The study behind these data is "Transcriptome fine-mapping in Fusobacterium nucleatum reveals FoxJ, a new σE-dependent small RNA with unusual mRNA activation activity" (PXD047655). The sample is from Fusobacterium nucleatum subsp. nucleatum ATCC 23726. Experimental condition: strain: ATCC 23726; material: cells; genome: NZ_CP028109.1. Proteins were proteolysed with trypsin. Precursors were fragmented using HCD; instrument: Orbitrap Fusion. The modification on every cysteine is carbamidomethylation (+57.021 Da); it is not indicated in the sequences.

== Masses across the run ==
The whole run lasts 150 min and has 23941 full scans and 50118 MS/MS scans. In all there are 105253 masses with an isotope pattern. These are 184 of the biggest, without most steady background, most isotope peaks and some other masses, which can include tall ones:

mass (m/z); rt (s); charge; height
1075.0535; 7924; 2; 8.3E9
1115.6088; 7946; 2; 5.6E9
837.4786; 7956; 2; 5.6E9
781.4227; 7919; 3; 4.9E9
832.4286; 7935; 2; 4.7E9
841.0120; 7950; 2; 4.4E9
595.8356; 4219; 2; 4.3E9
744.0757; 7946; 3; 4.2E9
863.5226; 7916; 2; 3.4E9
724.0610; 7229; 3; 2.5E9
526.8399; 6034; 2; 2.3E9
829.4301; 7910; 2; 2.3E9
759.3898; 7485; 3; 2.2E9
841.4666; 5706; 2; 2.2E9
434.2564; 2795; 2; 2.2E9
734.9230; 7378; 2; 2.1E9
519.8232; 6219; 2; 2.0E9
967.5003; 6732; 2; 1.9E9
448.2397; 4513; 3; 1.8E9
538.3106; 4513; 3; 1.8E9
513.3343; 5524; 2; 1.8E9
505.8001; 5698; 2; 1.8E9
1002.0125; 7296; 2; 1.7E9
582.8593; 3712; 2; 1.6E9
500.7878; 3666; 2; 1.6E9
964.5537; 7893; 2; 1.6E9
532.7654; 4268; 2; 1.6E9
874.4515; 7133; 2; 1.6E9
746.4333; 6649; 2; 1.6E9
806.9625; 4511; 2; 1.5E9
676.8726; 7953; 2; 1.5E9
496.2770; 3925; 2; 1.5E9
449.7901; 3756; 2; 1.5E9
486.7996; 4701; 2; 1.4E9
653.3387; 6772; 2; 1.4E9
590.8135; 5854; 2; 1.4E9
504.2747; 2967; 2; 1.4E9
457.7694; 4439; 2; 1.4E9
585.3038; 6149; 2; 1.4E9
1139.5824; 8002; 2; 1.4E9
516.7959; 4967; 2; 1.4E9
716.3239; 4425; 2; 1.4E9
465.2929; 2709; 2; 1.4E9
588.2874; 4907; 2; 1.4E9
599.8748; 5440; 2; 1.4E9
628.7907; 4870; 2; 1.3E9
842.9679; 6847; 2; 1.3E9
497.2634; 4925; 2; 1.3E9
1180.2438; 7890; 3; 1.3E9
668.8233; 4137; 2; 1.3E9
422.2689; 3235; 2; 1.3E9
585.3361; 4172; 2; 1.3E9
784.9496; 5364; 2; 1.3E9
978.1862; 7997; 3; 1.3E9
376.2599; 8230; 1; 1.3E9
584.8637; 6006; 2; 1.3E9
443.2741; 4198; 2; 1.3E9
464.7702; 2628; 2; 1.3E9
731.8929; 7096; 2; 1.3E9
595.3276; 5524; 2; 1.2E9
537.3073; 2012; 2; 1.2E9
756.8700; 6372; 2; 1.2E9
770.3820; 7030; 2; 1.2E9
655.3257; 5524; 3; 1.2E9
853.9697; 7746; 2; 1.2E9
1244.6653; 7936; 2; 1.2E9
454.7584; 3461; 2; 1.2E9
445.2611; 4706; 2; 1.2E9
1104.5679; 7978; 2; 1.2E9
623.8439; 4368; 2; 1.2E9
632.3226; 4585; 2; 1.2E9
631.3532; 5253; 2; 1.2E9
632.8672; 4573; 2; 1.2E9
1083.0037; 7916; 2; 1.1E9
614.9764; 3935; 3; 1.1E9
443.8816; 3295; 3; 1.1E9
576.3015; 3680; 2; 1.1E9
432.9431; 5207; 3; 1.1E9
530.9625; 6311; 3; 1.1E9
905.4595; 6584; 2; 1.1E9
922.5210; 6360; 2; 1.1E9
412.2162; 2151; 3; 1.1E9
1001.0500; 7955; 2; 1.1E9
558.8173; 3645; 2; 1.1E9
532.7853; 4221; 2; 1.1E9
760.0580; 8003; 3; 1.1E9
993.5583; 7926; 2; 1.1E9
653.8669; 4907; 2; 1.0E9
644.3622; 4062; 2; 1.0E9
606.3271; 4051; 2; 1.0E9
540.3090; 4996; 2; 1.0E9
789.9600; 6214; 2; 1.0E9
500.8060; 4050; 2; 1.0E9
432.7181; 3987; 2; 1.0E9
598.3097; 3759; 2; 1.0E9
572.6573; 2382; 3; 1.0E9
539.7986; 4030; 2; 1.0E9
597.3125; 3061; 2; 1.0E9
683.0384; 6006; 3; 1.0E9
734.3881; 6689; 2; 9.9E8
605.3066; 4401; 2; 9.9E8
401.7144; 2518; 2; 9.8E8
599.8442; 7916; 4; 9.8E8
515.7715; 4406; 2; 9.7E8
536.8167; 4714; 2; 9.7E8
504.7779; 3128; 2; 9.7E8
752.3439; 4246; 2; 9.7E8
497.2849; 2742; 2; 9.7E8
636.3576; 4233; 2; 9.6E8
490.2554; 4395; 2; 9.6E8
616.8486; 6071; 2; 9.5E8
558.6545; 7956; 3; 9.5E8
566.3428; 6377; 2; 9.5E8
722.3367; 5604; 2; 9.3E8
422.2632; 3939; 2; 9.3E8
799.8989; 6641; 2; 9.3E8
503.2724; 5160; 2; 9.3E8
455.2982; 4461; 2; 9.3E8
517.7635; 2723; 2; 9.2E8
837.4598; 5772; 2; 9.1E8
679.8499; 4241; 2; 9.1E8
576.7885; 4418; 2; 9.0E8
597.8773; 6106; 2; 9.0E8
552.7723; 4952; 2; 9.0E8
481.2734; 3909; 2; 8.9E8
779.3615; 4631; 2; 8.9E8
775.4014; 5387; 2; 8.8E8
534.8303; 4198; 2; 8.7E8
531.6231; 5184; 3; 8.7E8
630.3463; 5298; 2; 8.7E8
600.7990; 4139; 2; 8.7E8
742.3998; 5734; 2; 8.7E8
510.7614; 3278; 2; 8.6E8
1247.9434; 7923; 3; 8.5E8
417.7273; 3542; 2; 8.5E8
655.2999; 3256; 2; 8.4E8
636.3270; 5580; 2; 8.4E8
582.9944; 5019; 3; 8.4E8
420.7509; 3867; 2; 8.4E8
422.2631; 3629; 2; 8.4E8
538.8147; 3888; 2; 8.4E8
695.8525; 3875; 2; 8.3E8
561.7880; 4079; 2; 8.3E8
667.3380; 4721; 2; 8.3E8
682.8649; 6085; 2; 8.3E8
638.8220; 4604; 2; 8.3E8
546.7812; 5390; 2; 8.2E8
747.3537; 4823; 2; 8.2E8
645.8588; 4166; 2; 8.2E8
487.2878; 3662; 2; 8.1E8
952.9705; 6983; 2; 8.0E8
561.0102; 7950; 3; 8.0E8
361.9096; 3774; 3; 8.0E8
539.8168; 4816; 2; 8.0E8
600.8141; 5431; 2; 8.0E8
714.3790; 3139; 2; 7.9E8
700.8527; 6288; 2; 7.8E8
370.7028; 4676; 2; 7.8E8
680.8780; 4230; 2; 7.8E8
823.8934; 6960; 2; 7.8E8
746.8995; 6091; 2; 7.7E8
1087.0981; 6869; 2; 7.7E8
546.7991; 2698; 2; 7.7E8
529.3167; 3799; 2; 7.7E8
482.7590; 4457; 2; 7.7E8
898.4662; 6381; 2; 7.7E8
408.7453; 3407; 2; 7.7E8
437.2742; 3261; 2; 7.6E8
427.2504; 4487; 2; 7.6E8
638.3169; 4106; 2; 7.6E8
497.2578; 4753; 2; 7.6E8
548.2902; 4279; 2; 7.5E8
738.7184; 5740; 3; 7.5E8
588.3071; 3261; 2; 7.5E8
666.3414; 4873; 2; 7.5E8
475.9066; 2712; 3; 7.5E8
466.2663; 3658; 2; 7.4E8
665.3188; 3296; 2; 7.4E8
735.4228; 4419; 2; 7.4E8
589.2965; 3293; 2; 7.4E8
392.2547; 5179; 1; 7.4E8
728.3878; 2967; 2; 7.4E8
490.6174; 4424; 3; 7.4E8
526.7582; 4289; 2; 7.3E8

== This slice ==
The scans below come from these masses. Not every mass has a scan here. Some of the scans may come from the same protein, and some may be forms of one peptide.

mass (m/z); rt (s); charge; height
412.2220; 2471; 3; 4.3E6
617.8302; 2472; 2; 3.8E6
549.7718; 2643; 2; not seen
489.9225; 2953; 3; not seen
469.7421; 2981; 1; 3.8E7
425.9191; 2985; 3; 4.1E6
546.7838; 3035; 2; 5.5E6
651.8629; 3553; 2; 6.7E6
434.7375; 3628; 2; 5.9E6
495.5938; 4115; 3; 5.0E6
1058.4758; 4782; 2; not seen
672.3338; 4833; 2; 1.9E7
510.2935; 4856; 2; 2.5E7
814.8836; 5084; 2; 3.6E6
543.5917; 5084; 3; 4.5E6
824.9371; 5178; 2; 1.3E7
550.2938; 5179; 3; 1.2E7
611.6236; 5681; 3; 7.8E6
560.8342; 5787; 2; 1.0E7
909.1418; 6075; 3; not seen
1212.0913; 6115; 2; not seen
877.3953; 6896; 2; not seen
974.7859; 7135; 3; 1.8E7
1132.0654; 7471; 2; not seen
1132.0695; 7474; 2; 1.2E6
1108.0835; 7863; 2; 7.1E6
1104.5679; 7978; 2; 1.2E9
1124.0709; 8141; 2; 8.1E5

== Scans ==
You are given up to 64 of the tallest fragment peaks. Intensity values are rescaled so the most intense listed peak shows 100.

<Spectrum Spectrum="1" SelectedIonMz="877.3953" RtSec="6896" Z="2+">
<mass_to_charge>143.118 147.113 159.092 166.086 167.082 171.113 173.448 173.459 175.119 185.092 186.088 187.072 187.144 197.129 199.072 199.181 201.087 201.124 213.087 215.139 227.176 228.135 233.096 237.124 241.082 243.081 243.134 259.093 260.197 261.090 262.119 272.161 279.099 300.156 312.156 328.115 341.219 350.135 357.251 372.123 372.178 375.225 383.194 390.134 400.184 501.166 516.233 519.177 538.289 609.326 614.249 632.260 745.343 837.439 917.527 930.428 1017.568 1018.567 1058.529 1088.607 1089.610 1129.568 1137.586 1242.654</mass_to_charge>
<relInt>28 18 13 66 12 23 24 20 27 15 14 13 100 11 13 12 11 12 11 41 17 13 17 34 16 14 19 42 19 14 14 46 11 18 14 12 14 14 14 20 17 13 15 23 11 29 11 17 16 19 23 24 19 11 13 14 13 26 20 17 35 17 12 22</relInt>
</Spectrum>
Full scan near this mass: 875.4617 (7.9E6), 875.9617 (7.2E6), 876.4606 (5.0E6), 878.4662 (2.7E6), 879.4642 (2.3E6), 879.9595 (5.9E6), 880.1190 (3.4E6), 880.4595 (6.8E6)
Ion assignments: 166.086 is y1+; 237.124 is y2+; 261.090 is b2+; 390.134 is b3+; 519.177 is b4+; 632.260 is b5+; 745.343 is b6+; 930.428 is b8+; 243.081 is b2-H2O+; 372.123 is b3-H2O+; 501.166 is b4-H2O+; 614.249 is b5-H2O+; 233.096 is a2+; 341.219 is int. LLN; 372.178 is int. EEL
Leading candidate: EMEELLNAEEDTIAF
Match confidence: very high, 99%

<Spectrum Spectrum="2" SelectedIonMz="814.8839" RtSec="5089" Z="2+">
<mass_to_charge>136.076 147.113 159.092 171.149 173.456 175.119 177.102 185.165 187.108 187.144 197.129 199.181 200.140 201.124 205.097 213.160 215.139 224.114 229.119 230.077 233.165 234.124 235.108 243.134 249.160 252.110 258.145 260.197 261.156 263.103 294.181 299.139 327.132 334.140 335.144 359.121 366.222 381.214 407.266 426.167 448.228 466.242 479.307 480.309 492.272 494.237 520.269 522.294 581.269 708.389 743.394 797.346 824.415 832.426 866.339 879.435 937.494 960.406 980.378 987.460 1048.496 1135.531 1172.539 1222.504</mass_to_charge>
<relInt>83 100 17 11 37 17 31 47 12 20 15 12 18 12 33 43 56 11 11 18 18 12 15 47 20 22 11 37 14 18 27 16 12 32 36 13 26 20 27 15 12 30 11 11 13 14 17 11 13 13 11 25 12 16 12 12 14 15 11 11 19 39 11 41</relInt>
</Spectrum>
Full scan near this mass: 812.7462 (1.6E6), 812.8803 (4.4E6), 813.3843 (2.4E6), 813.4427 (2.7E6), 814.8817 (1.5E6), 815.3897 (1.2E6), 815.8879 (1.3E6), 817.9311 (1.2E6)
Ion assignments: 147.113 is y1+; 260.197 is y2+; 407.266 is y3+; 522.294 is y4+; 832.426 is y6+; 1048.496 is y8+; 1135.531 is y9+; 243.134 is b2+; 494.237 is b4+; 581.269 is b5+; 797.346 is b7+; 960.406 is b8+; 1222.504 is b10+; 215.139 is a2+; 466.242 is a4+; 426.167 is int. YFD; 136.076 is immonium Y
Leading candidate: IENHSSEYFDFIK
Match confidence: very high, 99%

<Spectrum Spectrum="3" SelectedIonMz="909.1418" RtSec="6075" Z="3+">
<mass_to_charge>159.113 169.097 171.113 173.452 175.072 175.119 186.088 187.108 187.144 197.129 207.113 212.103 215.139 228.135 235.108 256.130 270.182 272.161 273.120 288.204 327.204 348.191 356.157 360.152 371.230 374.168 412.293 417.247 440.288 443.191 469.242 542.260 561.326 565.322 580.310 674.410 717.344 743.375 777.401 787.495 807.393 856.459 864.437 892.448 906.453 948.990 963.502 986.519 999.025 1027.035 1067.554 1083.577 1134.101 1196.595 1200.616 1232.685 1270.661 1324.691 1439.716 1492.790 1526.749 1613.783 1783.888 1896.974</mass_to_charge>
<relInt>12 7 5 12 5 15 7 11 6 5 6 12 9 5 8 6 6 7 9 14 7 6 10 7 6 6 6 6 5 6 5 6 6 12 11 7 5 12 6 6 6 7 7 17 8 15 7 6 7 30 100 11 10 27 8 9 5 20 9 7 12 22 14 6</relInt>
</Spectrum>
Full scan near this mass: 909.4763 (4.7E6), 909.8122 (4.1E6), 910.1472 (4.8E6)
Ion assignments: 175.119 is y1+; 288.204 is y2+; 417.247 is y3+; 580.310 is y4+; 743.375 is y5+; 856.459 is y6+; 1067.554 is y8+; 1196.595 is y9+; 1324.691 is y10+; 1439.716 is y11+; 1526.749 is y12+; 1613.783 is y13+; 807.393 is y13++; 1783.888 is y15+; 892.448 is y15++; 1896.974 is y16+; 948.990 is y16++; 1027.035 is y18++; 1083.577 is y19++; 1134.101 is y20++; 187.108 is b2+; 169.097 is b2-H2O+; 256.130 is b3-H2O+; 542.260 is b6-H2O+; 159.113 is a2+; 171.113 is int. IG; 175.072 is int. SS; 186.088 is int. GQ; 187.144 is int. TI-CO; 197.129 is int. TI-H2O; 212.103 is int. PN; 215.139 is int. TI; 228.135 is int. NL; 270.182 is int. IGV; 272.161 is int. TIG; 273.120 is int. SGQ; 327.204 is int. GVLG; 360.152 is int. SSGQ; 371.230 is int. TIGV; 374.168 is int. SGQT; 469.242 is int. KEPN
Leading candidate: VSSGQTIGVLGLSSDKEPNLYYELR
Match confidence: very high, 99%

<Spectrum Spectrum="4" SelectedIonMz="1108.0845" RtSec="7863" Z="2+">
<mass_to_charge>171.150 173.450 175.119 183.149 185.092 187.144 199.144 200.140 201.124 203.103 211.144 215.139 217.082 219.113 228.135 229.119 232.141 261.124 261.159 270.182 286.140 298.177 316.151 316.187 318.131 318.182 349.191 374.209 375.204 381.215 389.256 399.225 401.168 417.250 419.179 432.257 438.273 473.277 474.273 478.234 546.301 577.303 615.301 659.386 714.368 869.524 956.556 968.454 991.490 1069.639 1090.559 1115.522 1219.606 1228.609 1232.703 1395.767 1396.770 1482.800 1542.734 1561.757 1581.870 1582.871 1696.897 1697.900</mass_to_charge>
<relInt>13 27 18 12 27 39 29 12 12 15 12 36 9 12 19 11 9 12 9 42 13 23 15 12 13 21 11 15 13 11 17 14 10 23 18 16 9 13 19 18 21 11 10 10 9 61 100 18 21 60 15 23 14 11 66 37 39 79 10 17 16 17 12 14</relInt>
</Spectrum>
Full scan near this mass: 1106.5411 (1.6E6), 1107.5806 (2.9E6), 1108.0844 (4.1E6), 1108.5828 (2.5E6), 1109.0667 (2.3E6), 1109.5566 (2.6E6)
Ion assignments: 175.119 is y1+; 232.141 is y2+; 432.257 is y4+; 546.301 is y5+; 659.386 is y6+; 869.524 is y8+; 956.556 is y9+; 1069.639 is y10+; 1232.703 is y11+; 1395.767 is y12+; 1482.800 is y13+; 1581.870 is y14+; 1696.897 is y15+; 215.139 is b2+; 316.187 is b3+; 298.177 is b3-H2O+; 399.225 is b4-H2O+; 615.301 is b6-H2O+; 714.368 is b7-H2O+; 187.144 is a2+; 183.149 is int. PL-CO; 185.092 is int. SP; 200.140 is int. IN-CO; 201.124 is int. IS; 203.103 is int. TT; 211.144 is int. PL; 217.082 is int. TD; 228.135 is int. IN; 316.151 is int. TDV; 318.131 is int. TTD; 419.179 is int. TTTD; 438.273 is int. PLIN; 1396.770 is y12+ isotope; 1582.871 is y14+ isotope; 1697.900 is y15+ isotope
Leading candidate: TLTTTDVSYYISPLINSLGR picked at isotope +1
Match confidence: very high, 99%

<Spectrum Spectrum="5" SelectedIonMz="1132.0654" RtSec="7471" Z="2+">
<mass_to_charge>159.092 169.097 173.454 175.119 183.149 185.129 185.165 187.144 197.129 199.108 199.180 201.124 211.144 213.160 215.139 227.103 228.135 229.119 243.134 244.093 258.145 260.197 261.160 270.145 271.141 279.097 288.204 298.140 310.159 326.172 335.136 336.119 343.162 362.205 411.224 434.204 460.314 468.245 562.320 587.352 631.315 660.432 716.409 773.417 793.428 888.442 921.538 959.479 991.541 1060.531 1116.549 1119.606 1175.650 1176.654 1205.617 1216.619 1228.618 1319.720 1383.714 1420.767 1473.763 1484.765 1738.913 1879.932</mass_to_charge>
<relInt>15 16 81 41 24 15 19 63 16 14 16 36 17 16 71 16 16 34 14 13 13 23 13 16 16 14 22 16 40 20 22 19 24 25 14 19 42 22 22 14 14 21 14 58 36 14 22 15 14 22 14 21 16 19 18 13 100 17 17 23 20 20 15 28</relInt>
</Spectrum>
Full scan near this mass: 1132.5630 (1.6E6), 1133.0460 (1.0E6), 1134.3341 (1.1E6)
Ion assignments: 260.197 is y2+; 460.314 is y4+; 660.432 is y6+; 921.538 is y9+; 1383.714 is y13+; 1484.765 is y14+; 215.139 is b2+; 1119.606 is y11-CH4SO+; 1319.720 is y13-CH4SO+; 1420.767 is y14-CH4SO+; 197.129 is b2-H2O+; 468.245 is b5-NH3+; 631.315 is b6-NH3+; 187.144 is a2+; 271.141 is int. VGN; 335.136 is int. GNY; 434.204 is int. VGNY
Leading candidate: TLVGNYMTSLDM(ox)GGFSISLLK
Match confidence: high, 90%
Apparently also in the isolation window: VENMGNFPIDYYFLTVNTK/2 at m/z 1133.04, with 229.119 is b2+; 343.162 is b3+; 362.205 is y3+; 562.320 is y5+; 1473.763 is y12+

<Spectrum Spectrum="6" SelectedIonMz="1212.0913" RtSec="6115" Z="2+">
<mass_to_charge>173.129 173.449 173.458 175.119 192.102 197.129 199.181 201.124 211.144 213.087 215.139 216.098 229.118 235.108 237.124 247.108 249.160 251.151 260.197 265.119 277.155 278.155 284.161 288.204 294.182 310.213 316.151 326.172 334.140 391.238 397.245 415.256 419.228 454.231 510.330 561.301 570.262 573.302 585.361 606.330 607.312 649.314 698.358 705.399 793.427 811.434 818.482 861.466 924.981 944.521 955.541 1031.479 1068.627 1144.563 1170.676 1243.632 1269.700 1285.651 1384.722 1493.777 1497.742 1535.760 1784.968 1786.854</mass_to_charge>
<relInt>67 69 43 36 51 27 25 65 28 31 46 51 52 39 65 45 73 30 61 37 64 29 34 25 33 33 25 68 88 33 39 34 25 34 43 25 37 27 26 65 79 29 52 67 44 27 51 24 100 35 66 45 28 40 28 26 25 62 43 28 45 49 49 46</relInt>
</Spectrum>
Ion assignments: 419.228 is y4+; 561.301 is y6+; 698.358 is y7+; 811.434 is y8+; 1285.651 is y12+; 1497.742 is y14+; 793.427 is y8-H2O+
Leading candidate: ATNPLDQWPDPDVYIHAASGQK
Match confidence: moderate, 80%

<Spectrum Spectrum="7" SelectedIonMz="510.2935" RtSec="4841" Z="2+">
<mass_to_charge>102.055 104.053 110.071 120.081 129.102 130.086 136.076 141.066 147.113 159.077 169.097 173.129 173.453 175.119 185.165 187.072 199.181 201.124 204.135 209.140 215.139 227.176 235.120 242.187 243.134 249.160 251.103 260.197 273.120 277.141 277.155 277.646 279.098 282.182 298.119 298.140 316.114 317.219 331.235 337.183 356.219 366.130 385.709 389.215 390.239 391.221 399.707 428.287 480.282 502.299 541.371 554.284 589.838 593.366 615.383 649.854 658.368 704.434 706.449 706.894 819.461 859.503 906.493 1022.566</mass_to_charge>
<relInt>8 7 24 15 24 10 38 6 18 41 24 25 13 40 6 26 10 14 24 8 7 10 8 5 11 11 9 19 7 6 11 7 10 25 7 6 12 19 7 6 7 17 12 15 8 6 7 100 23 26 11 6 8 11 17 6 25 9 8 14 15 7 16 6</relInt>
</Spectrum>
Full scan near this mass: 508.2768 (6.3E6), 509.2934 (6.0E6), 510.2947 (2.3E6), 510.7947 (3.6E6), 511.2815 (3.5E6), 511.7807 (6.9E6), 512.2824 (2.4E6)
Ion assignments: 147.113 is y1+; 260.197 is y2+; 331.235 is y3+; 428.287 is y4+; 541.371 is y5+; 704.434 is y6+; 819.461 is y7+; 906.493 is y8+; 201.124 is b2+; 129.102 is y1-H2O+; 130.086 is y1-NH3+; 242.187 is y2-H2O+; 298.140 is b3-H2O+; 173.129 is a2+; 282.182 is int. LPA; 366.130 is int. SDY; 136.076 is immonium Y
Leading candidate: LSDYLPALK
Match confidence: very high, 99%
Apparently also in the isolation window: DAELIYLGK/2 at m/z 511.28, with 187.072 is b2+; 204.135 is y2+; 316.114 is b3+; 317.219 is y3+; 480.282 is y4+; 593.366 is y5+; 706.449 is y6+

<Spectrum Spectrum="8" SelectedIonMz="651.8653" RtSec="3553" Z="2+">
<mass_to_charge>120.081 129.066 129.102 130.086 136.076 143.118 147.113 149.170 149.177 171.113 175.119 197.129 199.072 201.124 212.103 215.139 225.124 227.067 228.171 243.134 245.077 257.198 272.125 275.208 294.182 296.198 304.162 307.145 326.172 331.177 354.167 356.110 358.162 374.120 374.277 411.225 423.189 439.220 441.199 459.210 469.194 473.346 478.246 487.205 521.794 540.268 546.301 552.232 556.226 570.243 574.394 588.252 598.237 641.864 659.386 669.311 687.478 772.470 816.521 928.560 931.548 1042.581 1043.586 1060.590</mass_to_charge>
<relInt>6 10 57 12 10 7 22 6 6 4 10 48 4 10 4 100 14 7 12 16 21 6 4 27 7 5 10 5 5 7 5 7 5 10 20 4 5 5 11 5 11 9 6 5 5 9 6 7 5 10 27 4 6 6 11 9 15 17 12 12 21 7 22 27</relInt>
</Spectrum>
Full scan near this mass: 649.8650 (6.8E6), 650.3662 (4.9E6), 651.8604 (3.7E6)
Ion assignments: 147.113 is y1+; 275.208 is y2+; 374.277 is y3+; 473.346 is y4+; 574.394 is y5+; 687.478 is y6+; 816.521 is y7+; 931.548 is y8+; 1060.590 is y9+; 243.134 is b2+; 487.205 is b4+; 129.102 is y1-H2O+; 130.086 is y1-NH3+; 257.198 is y2-H2O+; 1042.581 is y9-H2O+; 521.794 is y9-H2O++; 225.124 is b2-H2O+; 354.167 is b3-H2O+; 469.194 is b4-H2O+; 598.237 is b5-H2O+; 215.139 is a2+; 459.210 is a4+; 201.124 is int. TV; 227.067 is int. ED-H2O; 228.171 is int. VK; 245.077 is int. ED; 356.110 is int. EDE-H2O; 358.162 is int. IED; 374.120 is int. EDE
Leading candidate: EIEDEITVVKK
Match confidence: high, 90%

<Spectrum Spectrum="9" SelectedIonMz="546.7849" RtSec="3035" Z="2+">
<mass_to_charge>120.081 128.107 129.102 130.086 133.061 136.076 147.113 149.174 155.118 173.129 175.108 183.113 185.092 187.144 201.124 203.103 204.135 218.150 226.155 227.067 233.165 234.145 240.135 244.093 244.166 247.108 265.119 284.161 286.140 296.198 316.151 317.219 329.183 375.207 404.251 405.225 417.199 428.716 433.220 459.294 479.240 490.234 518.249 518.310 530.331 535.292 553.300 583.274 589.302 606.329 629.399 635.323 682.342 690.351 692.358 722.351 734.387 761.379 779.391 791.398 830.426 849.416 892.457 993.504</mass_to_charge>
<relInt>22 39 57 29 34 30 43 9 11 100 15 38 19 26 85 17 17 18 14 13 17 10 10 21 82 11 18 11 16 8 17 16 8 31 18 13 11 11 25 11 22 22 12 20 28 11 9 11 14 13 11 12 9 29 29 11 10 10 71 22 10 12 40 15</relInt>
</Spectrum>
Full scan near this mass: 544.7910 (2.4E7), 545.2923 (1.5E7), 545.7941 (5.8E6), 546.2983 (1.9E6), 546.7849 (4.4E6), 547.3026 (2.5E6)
Ion assignments: 147.113 is y1+; 244.166 is y2+; 375.207 is y3+; 490.234 is y4+; 589.302 is y5+; 690.351 is y6+; 791.398 is y7+; 201.124 is b2+; 129.102 is y1-H2O+; 130.086 is y1-NH3+; 226.155 is y2-H2O+; 183.113 is b2-H2O+; 284.161 is b3-H2O+; 173.129 is a2+; 316.151 is int. TVD; 417.199 is int. TTVD
Leading candidate: VTTTTVDMPK
Match confidence: very high, 99%

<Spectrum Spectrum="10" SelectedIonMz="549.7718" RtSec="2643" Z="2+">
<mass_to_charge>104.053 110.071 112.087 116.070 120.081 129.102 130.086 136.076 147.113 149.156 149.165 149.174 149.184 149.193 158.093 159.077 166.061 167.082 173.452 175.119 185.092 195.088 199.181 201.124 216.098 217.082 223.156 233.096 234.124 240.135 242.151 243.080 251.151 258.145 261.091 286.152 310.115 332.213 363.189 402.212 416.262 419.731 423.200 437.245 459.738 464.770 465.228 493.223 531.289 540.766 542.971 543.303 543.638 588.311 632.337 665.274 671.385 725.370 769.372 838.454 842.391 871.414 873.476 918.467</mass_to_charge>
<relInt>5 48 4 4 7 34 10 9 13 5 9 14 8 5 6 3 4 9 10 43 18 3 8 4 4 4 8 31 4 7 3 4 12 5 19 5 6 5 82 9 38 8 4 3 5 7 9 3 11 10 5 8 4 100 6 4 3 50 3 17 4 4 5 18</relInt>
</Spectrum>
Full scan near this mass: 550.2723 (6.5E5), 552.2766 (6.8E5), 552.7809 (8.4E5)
Ion assignments: 175.119 is y1+; 416.262 is y3+; 531.289 is y4+; 588.311 is y5+; 725.370 is y6+; 363.189 is y6++; 838.454 is y7+; 419.731 is y7++; 261.091 is b2+; 158.093 is y1-NH3+; 286.152 is y2-NH3+; 243.080 is b2-H2O+; 493.223 is b4-H2O+; 665.274 is b6-H2O+; 233.096 is a2+; 540.766 is prec-H2O++; 195.088 is int. HG; 223.156 is int. LH-CO; 242.151 is int. LQ; 251.151 is int. LH; 310.115 is int. HGD; 423.200 is int. LHGD; 104.053 is immonium M; 110.071 is immonium H; 112.087 is immonium R-NH3
Leading candidate: EMLHGDLQR
Match confidence: very high, 99%

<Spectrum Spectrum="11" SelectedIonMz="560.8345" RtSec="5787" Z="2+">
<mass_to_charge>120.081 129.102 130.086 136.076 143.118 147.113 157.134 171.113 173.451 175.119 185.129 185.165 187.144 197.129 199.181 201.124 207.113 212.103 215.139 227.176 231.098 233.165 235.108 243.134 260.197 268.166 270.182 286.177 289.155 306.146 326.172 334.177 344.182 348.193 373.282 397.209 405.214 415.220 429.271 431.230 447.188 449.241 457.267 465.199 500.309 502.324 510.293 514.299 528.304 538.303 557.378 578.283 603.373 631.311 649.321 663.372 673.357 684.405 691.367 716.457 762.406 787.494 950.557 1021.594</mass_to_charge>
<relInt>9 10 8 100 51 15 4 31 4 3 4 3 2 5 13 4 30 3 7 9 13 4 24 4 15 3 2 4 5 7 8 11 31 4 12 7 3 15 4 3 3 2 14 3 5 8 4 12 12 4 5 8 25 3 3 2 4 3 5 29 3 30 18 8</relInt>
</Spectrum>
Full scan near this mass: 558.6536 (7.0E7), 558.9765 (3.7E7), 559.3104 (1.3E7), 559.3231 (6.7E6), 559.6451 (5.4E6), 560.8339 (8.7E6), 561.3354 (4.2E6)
Ion assignments: 147.113 is y1+; 260.197 is y2+; 373.282 is y3+; 502.324 is y4+; 603.373 is y5+; 716.457 is y6+; 787.494 is y7+; 950.557 is y8+; 1021.594 is y9+; 171.113 is b2+; 334.177 is b3+; 405.214 is b4+; 129.102 is y1-H2O+; 130.086 is y1-NH3+; 143.118 is a2+; 157.134 is int. AI-CO; 185.129 is int. AI; 187.144 is int. IT-CO; 197.129 is int. IT-H2O; 199.181 is int. LI-CO; 207.113 is int. AY-CO; 215.139 is int. IT; 227.176 is int. LI; 231.098 is int. TE; 235.108 is int. AY; 243.134 is int. EL; 268.166 is int. AIT-H2O; 286.177 is int. AIT; 306.146 is int. AYA; 326.172 is int. ITE-H2O; 344.182 is int. ITE; 348.193 is int. YAI; 415.220 is int. AITE; 449.241 is int. YAIT; 457.267 is int. ITEL; 136.076 is immonium Y
Leading candidate: VAYAITELIK
Match confidence: very high, 99%

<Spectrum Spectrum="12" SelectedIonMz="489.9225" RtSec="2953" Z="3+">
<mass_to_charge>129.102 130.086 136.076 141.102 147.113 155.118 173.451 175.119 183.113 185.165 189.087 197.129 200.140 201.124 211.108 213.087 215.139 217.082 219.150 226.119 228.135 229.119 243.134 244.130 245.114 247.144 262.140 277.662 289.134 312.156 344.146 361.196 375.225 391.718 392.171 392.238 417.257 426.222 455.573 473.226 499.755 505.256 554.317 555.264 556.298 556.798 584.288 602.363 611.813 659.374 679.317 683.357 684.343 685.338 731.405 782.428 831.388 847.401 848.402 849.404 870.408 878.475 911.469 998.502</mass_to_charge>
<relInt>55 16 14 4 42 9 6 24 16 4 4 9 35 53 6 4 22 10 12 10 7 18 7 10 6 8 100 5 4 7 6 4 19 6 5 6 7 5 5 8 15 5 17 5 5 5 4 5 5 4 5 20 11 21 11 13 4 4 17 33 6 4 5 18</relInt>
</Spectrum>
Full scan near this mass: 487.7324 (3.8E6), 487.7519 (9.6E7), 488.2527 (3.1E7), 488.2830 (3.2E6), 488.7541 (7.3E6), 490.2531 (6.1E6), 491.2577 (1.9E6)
Ion assignments: 147.113 is y1+; 417.257 is y3+; 554.317 is y4+; 277.662 is y4++; 683.357 is y5+; 782.428 is y6+; 391.718 is y6++; 911.469 is y7+; 998.502 is y8+; 499.755 is y8++; 556.298 is y9++; 228.135 is b2+; 129.102 is y1-H2O+; 130.086 is y1-NH3+; 611.813 is y10-H2O++; 211.108 is b2-NH3+; 200.140 is a2+; 556.798 is y9++ isotope
Leading candidate: NLEISEVEHNRK
Match confidence: very high, 99%

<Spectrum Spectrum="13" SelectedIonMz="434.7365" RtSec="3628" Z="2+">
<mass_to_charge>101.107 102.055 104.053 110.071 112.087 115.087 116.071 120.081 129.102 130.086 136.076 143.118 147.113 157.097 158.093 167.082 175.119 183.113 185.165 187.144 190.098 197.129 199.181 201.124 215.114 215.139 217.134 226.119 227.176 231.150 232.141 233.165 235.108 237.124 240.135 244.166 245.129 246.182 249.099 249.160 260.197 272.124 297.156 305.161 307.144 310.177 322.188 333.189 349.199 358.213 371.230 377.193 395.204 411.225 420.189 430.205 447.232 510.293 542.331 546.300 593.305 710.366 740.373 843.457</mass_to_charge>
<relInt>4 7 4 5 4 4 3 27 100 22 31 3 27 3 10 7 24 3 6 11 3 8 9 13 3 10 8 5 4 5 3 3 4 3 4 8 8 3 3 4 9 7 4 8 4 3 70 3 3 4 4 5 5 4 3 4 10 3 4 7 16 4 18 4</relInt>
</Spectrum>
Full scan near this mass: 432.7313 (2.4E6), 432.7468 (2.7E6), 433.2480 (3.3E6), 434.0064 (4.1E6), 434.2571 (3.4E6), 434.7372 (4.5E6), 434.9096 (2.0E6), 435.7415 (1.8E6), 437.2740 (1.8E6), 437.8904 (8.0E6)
Ion assignments: 175.119 is y1+; 322.188 is y2+; 593.305 is y5+; 297.156 is y5++; 740.373 is y6+; 333.189 is b3+; 158.093 is y1-NH3+; 305.161 is y2-NH3+; 420.189 is y3-NH3+; 101.107 is a1+; 272.124 is int. GVD; 112.087 is immonium R-NH3; 120.081 is immonium F
Leading candidate: KFGVDFR
Match confidence: very high, 99%

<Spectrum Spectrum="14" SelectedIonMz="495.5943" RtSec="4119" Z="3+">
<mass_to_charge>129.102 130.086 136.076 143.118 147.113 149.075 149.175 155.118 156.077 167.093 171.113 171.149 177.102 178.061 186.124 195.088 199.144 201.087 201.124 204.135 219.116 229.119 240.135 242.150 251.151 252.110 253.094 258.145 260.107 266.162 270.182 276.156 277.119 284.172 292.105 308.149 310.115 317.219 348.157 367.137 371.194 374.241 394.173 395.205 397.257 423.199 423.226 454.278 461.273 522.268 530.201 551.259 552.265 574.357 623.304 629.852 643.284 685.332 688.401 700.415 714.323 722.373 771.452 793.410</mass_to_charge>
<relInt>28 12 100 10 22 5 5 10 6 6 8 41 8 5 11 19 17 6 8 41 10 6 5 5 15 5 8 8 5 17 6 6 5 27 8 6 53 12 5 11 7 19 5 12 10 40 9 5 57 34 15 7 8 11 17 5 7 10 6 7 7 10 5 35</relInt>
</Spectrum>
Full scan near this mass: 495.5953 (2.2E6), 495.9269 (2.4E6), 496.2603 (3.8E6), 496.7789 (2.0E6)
Ion assignments: 147.113 is y1+; 284.172 is y2+; 397.257 is y3+; 700.415 is y6+; 771.452 is y7+; 530.201 is b5+; 643.284 is b6+; 714.323 is b7+; 129.102 is y1-H2O+; 130.086 is y1-NH3+; 266.162 is y2-H2O+; 260.107 is b3-H2O+; 252.110 is int. GGH; 310.115 is int. GHD; 367.137 is int. GGHD; 371.194 is int. DLAA; 423.199 is int. GHDL; 136.076 is immonium Y
Leading candidate: YGGHDLAAGFVIHK
Match confidence: very high, 99%
Apparently also in the isolation window: VVAVAEFEK/2 at m/z 496.28, with 199.144 is b2+; 270.182 is b3+; 276.156 is y2+; 423.226 is y3+; 552.265 is y4+; 623.304 is y5+; 722.373 is y6+; 793.410 is y7+

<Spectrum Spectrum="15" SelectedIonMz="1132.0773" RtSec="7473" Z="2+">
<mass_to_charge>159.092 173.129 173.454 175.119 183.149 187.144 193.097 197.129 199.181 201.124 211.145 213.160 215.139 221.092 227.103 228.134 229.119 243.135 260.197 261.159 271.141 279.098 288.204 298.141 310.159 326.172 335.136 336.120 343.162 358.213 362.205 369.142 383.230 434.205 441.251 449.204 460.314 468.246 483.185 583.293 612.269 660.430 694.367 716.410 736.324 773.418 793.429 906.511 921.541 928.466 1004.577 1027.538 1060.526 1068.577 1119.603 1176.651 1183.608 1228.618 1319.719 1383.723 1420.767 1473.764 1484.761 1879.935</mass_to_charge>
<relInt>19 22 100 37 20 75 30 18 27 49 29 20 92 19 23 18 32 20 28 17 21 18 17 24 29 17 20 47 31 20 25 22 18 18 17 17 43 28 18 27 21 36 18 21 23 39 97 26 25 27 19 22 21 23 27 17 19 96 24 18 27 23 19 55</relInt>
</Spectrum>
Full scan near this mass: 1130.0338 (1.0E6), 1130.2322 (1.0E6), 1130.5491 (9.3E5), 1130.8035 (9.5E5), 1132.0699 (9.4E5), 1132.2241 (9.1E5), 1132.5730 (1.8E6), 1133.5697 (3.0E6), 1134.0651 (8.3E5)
The same precursor as scan 5 and at about the same time. The peaks in common include scan 5's b2+, y2+, y4+, y6+, y9+, y13+ and y14+.
Ion assignments: 260.197 is y2+; 460.314 is y4+; 660.430 is y6+; 921.541 is y9+; 1068.577 is y10+; 1183.608 is y11+; 1383.723 is y13+; 1484.761 is y14+; 215.139 is b2+; 1004.577 is y10-CH4SO+; 1119.603 is y11-CH4SO+; 1319.719 is y13-CH4SO+; 1420.767 is y14-CH4SO+; 197.129 is b2-H2O+; 468.246 is b5-NH3+; 187.144 is a2+; 271.141 is int. VGN; 335.136 is int. GNY; 434.205 is int. VGNY
Leading candidate: TLVGNYMTSLDM(ox)GGFSISLLK
Match confidence: high, 90%

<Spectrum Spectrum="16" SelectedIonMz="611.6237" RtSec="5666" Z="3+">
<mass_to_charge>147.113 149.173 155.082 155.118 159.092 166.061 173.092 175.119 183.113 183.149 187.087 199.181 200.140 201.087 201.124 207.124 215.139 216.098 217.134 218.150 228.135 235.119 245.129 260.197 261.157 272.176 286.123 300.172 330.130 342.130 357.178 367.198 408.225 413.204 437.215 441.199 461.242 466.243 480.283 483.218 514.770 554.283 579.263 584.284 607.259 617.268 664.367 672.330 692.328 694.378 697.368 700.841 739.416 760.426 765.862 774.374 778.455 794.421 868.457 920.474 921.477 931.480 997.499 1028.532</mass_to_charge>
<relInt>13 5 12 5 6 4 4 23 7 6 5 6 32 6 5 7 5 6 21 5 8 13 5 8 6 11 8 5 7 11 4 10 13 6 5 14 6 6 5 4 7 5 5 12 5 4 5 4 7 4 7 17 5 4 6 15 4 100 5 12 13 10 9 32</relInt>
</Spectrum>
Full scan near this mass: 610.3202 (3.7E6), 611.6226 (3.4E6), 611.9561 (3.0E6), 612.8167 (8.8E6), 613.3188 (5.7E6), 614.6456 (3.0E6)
Ion assignments: 175.119 is y1+; 437.215 is y3+; 584.284 is y4+; 697.368 is y5+; 794.421 is y6+; 931.480 is y7+; 466.243 is y7++; 1028.532 is y8+; 514.770 is y8++; 672.330 is y11++; 700.841 is y12++; 774.374 is y13++; 286.123 is b3+; 692.328 is y12-NH3++; 765.862 is y13-NH3++; 155.082 is int. GP; 207.124 is int. PH-CO; 217.134 is int. PF-CO; 235.119 is int. PH; 245.129 is int. PF; 617.268 is int. PFGSNN
Leading candidate: MGPFGSNNPHPLFFDR
Match confidence: very high, 99%

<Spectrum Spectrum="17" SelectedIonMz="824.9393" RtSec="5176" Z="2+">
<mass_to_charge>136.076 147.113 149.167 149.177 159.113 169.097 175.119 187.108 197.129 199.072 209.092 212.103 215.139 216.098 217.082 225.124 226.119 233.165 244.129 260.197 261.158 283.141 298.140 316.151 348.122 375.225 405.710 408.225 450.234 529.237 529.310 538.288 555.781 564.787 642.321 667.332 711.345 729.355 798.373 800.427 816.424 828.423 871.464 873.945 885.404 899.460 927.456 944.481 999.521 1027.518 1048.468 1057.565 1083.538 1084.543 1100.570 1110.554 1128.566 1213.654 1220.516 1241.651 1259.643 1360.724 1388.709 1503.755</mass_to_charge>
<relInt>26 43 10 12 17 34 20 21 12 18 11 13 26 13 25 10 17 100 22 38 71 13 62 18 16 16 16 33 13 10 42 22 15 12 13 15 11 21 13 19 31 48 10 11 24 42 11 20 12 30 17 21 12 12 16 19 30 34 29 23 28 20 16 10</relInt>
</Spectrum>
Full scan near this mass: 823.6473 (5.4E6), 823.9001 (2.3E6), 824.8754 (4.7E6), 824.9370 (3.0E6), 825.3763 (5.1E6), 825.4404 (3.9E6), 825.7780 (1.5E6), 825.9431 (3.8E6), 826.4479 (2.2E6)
Ion assignments: 147.113 is y1+; 261.158 is y2+; 408.225 is y3+; 529.237 is b4+; 642.321 is b5+; 729.355 is b6+; 828.423 is b7+; 899.460 is b8+; 450.234 is b8++; 1027.518 is b9+; 1128.566 is b10+; 564.787 is b10++; 1241.651 is b11+; 1388.709 is b12+; 244.129 is y2-NH3+; 1360.724 is y12-H2O+; 711.345 is b6-H2O+; 405.710 is b7-H2O++; 1110.554 is b10-H2O+; 555.781 is b10-H2O++; 800.427 is a7+; 871.464 is a8+; 999.521 is a9+; 1100.570 is a10+; 1213.654 is a11+; 816.424 is prec-NH3++
Leading candidate: RNEELSVAQTLFNK
Match confidence: very high, 99%

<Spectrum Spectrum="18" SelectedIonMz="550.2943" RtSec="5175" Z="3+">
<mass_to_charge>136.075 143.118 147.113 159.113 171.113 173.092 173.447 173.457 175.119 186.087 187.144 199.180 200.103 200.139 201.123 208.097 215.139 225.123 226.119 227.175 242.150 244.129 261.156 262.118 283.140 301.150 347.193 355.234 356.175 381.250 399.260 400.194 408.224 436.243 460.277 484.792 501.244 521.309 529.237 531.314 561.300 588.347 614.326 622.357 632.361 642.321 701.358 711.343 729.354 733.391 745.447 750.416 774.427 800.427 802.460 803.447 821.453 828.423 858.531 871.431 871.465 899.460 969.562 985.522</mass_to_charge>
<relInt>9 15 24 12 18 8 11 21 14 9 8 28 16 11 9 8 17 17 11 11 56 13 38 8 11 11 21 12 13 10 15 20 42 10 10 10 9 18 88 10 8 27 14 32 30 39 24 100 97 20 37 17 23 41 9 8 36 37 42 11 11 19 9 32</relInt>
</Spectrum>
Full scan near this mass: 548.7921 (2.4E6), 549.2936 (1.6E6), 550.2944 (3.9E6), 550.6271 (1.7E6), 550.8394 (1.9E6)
The same neutral mass as scan 17, at another charge and at about the same time. The peaks in common include scan 17's b4+, b5+, b6+, b7+, b8+, y1+, y2+ and y3+.
Ion assignments: 147.113 is y1+; 261.156 is y2+; 408.224 is y3+; 521.309 is y4+; 622.357 is y5+; 750.416 is y6+; 821.453 is y7+; 400.194 is b3+; 529.237 is b4+; 642.321 is b5+; 729.354 is b6+; 828.423 is b7+; 899.460 is b8+; 244.129 is y2-NH3+; 733.391 is y6-NH3+; 803.447 is y7-H2O+; 711.343 is b6-H2O+; 356.175 is b6-H2O++; 501.244 is a4+; 614.326 is a5+; 701.358 is a6+; 800.427 is a7+; 871.465 is a8+; 143.118 is int. VA-CO; 171.113 is int. VA; 187.144 is int. TL-CO; 200.103 is int. AQ; 201.123 is int. LS; 215.139 is int. TL; 262.118 is int. FN; 283.140 is int. AQT-H2O; 301.150 is int. AQT
Leading candidate: RNEELSVAQTLFNK
Match confidence: very high, 99%

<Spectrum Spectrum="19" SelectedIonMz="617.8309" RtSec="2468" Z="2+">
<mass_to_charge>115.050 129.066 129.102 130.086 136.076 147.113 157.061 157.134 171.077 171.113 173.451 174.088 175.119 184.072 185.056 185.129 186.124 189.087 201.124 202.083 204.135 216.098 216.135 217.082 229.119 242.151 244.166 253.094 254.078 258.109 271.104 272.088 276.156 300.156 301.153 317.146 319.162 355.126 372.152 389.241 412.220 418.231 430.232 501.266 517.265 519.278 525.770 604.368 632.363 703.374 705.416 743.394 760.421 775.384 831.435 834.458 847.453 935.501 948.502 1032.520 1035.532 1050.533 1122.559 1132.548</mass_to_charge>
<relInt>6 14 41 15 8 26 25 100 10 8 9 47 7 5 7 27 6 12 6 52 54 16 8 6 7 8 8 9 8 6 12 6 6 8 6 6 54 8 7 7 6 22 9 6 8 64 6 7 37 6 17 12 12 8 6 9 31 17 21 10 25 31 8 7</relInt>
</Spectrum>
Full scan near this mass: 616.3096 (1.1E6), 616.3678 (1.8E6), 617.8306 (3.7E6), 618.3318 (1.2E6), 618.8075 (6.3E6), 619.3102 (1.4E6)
Ion assignments: 147.113 is y1+; 276.156 is y2+; 389.241 is y3+; 604.368 is y5+; 705.416 is y6+; 834.458 is y7+; 935.501 is y8+; 1050.533 is y9+; 525.770 is y9++; 185.129 is b2+; 300.156 is b3+; 129.102 is y1-H2O+; 130.086 is y1-NH3+; 1032.520 is y9-H2O+; 157.134 is a2+
Leading candidate: AIDTETSKLEK
Match confidence: very high, 99%

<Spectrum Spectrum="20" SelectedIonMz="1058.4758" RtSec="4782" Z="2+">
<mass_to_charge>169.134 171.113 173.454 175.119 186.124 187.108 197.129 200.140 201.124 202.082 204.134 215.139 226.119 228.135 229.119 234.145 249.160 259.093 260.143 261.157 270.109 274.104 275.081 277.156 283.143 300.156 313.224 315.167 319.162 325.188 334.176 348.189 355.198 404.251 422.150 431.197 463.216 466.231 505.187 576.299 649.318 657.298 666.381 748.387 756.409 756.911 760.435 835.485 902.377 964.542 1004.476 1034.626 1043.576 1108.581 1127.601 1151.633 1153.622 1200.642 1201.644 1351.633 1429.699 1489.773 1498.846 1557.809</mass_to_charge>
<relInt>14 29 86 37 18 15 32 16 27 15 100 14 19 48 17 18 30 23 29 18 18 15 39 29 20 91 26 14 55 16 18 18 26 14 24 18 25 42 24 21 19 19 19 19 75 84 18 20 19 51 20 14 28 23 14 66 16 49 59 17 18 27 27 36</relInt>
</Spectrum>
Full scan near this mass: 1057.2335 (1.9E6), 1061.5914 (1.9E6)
Ion assignments: 204.134 is y2+; 319.162 is y3+; 466.231 is y4+; 1351.633 is y11+; 275.081 is b2+; 422.150 is b3+; 902.377 is b7+; 186.124 is y2-H2O+; 187.108 is y2-NH3+; 505.187 is b4-H2O+
Leading candidate: NCFTIEHQNTEYIFDGK
Match confidence: high, 90%

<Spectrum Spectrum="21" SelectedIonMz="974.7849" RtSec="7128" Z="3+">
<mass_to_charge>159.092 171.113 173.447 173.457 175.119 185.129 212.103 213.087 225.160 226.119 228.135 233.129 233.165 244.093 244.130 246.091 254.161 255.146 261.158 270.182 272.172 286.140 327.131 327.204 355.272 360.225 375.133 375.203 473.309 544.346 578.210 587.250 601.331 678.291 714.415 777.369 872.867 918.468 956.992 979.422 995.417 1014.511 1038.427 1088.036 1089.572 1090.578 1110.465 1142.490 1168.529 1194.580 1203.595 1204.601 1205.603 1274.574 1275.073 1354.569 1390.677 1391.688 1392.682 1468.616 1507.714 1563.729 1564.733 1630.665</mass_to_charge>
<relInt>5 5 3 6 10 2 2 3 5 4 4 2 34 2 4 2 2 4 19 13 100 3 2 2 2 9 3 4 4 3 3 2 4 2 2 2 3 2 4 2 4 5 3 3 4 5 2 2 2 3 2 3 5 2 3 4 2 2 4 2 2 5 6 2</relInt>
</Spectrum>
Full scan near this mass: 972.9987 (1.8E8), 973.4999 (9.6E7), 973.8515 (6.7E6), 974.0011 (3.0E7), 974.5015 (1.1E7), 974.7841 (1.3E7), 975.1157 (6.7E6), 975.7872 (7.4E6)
Ion assignments: 360.225 is y3+; 473.309 is y4+; 544.346 is y5+; 918.468 is y8+; 1194.580 is y10+; 777.369 is y13++; 1168.529 is y19++; 1274.574 is y21++; 261.158 is b2+; 375.203 is b3+; 244.130 is y2-NH3+; 233.165 is a2+; 327.131 is int. NPD; 327.204 is int. IVN; 375.133 is int. ENM; 578.210 is int. PDYSD; 1275.073 is y21++ isotope
Leading candidate: FINPDYSDFRNPFDFENMEAIVNK
Match confidence: high, 90%

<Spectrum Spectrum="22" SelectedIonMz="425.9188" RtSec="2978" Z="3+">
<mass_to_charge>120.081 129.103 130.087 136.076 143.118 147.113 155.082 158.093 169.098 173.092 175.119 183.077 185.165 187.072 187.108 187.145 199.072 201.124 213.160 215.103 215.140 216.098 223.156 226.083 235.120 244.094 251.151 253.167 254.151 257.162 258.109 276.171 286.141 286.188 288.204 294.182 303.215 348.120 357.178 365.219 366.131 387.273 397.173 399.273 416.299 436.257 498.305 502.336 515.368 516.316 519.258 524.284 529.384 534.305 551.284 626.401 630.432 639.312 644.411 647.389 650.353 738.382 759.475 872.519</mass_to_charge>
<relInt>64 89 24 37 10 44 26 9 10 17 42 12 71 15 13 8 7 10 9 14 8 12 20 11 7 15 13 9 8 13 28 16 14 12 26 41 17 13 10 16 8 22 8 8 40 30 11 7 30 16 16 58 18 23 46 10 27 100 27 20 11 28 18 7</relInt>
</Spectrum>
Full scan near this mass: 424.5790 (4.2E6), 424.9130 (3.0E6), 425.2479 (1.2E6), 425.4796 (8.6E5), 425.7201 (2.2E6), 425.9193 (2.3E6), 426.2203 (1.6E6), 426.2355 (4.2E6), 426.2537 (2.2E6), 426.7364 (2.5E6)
Ion assignments: 147.113 is y1+; 303.215 is y2+; 416.299 is y3+; 515.368 is y4+; 644.411 is y5+; 872.519 is y7+; 276.171 is b2+; 519.258 is b4+; 129.103 is y1-H2O+; 130.087 is y1-NH3+; 286.188 is y2-NH3+; 399.273 is y3-NH3+; 626.401 is y5-H2O+; 357.178 is int. QDI; 498.305 is int. EVIR; 120.081 is immonium F
Leading candidate: FKQDIEVIRK
Match confidence: very high, 99%

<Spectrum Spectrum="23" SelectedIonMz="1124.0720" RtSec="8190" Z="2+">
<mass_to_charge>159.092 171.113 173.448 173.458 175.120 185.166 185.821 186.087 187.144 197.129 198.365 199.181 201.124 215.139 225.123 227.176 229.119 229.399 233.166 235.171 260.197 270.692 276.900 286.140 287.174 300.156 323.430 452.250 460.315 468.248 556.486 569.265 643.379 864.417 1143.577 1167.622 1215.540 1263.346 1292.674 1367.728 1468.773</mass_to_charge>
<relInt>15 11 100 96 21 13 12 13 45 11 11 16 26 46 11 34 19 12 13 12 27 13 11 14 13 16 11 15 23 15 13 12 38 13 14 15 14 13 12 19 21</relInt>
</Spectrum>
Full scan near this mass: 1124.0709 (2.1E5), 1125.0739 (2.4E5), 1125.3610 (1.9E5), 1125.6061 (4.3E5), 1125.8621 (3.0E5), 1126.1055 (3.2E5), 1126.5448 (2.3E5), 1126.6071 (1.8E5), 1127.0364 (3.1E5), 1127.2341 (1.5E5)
Relative to scan 5, the neutral mass is about 15.99 Da lighter. The peaks in common include scan 5's b2+, y2+ and y4+. Shifted by that mass: scan 5's y13+ to 1367.728, y14+ to 1468.773.
Ion assignments: 260.197 is y2+; 460.315 is y4+; 1367.728 is y13+; 1468.773 is y14+; 215.139 is b2+; 197.129 is b2-H2O+; 468.248 is b5-NH3+; 187.144 is a2+
Leading candidate: TLVGNYMTSLDMGGFSISLLK
Match confidence: high, 90%

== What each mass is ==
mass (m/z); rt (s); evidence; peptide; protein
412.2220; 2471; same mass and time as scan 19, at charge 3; AIDTETSKLEK; Peptidase, M23 family (D5RDZ3)
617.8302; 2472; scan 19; AIDTETSKLEK; Peptidase, M23 family (D5RDZ3)
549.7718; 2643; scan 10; EMLHGDLQR; Peptidase, M23 family (D5RDZ3)
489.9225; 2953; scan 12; NLEISEVEHNRK; Peptidase, M23 family (D5RDZ3)
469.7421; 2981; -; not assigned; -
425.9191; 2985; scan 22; FKQDIEVIRK; CBS domain protein (D5RBA1)
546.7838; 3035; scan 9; VTTTTVDMPK; Peptidase, M23 family (D5RDZ3)
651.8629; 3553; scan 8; EIEDEITVVKK; Peptidase, M23 family (D5RDZ3)
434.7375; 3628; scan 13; KFGVDFR; recJ
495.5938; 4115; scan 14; YGGHDLAAGFVIHK; recJ
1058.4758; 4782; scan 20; NCFTIEHQNTEYIFDGK; DUF1904 domain-containing protein (D5RBK4)
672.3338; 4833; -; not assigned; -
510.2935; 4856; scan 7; LSDYLPALK; Succinylglutamate desuccinylase/aspartoacylase family protein (D5REH8)
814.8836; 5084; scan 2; IENHSSEYFDFIK; CBS domain protein (D5RBA1)
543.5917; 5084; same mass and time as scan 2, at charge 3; IENHSSEYFDFIK; CBS domain protein (D5RBA1)
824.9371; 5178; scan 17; RNEELSVAQTLFNK; CBS domain protein (D5RBA1)
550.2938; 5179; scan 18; RNEELSVAQTLFNK; CBS domain protein (D5RBA1)
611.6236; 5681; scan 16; MGPFGSNNPHPLFFDR; recJ
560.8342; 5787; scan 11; VAYAITELIK; Succinylglutamate desuccinylase/aspartoacylase family protein (D5REH8)
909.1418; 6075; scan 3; VSSGQTIGVLGLSSDKEPNLYYELR; Peptidase, M23 family (D5RDZ3)
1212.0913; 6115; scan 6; ATNPLDQWPDPDVYIHAASGQK (uncertain); Succinylglutamate desuccinylase/aspartoacylase family protein (D5REH8), if the peptide is right
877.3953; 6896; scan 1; EMEELLNAEEDTIAF; dhaK
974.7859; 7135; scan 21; FINPDYSDFRNPFDFENMEAIVNK; recJ
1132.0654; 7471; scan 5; TLVGNYMTSLDM(ox)GGFSISLLK; dhaK
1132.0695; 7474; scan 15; TLVGNYMTSLDM(ox)GGFSISLLK; dhaK
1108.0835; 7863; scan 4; TLTTTDVSYYISPLINSLGR picked at isotope +1; recJ
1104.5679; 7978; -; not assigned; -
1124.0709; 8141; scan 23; TLVGNYMTSLDMGGFSISLLK; dhaK

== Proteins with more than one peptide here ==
- Scans 1, 5, 15 and 23: 2 peptides of phosphoenolpyruvate--glycerone phosphotransferase (dhaK, D5RCT7). These scans cover residues 290-310 and 314-328 of its 328 residues.
- Scans 2, 17, 18 and 22: 3 peptides of CBS domain protein (HMPREF0397_0486, D5RBA1). These scans cover residues 58-67 and 185-211 of its 246 residues.
- Scans 3, 8, 9, 10, 12 and 19: 6 peptides of Peptidase, M23 family (HMPREF0397_1428, D5RDZ3). These scans cover residues 62-72, 90-100, 108-119, 153-161, 279-288 and 383-407 of its 419 residues.
- Scans 4, 13, 14, 16 and 21: 5 peptides of Single-stranded-DNA-specific exonuclease RecJ (recJ, D5RDI9). These scans cover residues 29-52, 255-274, 398-411, 463-478 and 487-493 of its 554 residues.
- Scans 7 and 11: 2 peptides of Succinylglutamate desuccinylase/aspartoacylase family protein (HMPREF0397_1613, D5REH8). These scans cover residues 47-55 and 193-202 of its 378 residues. Scan 6 may belong here too.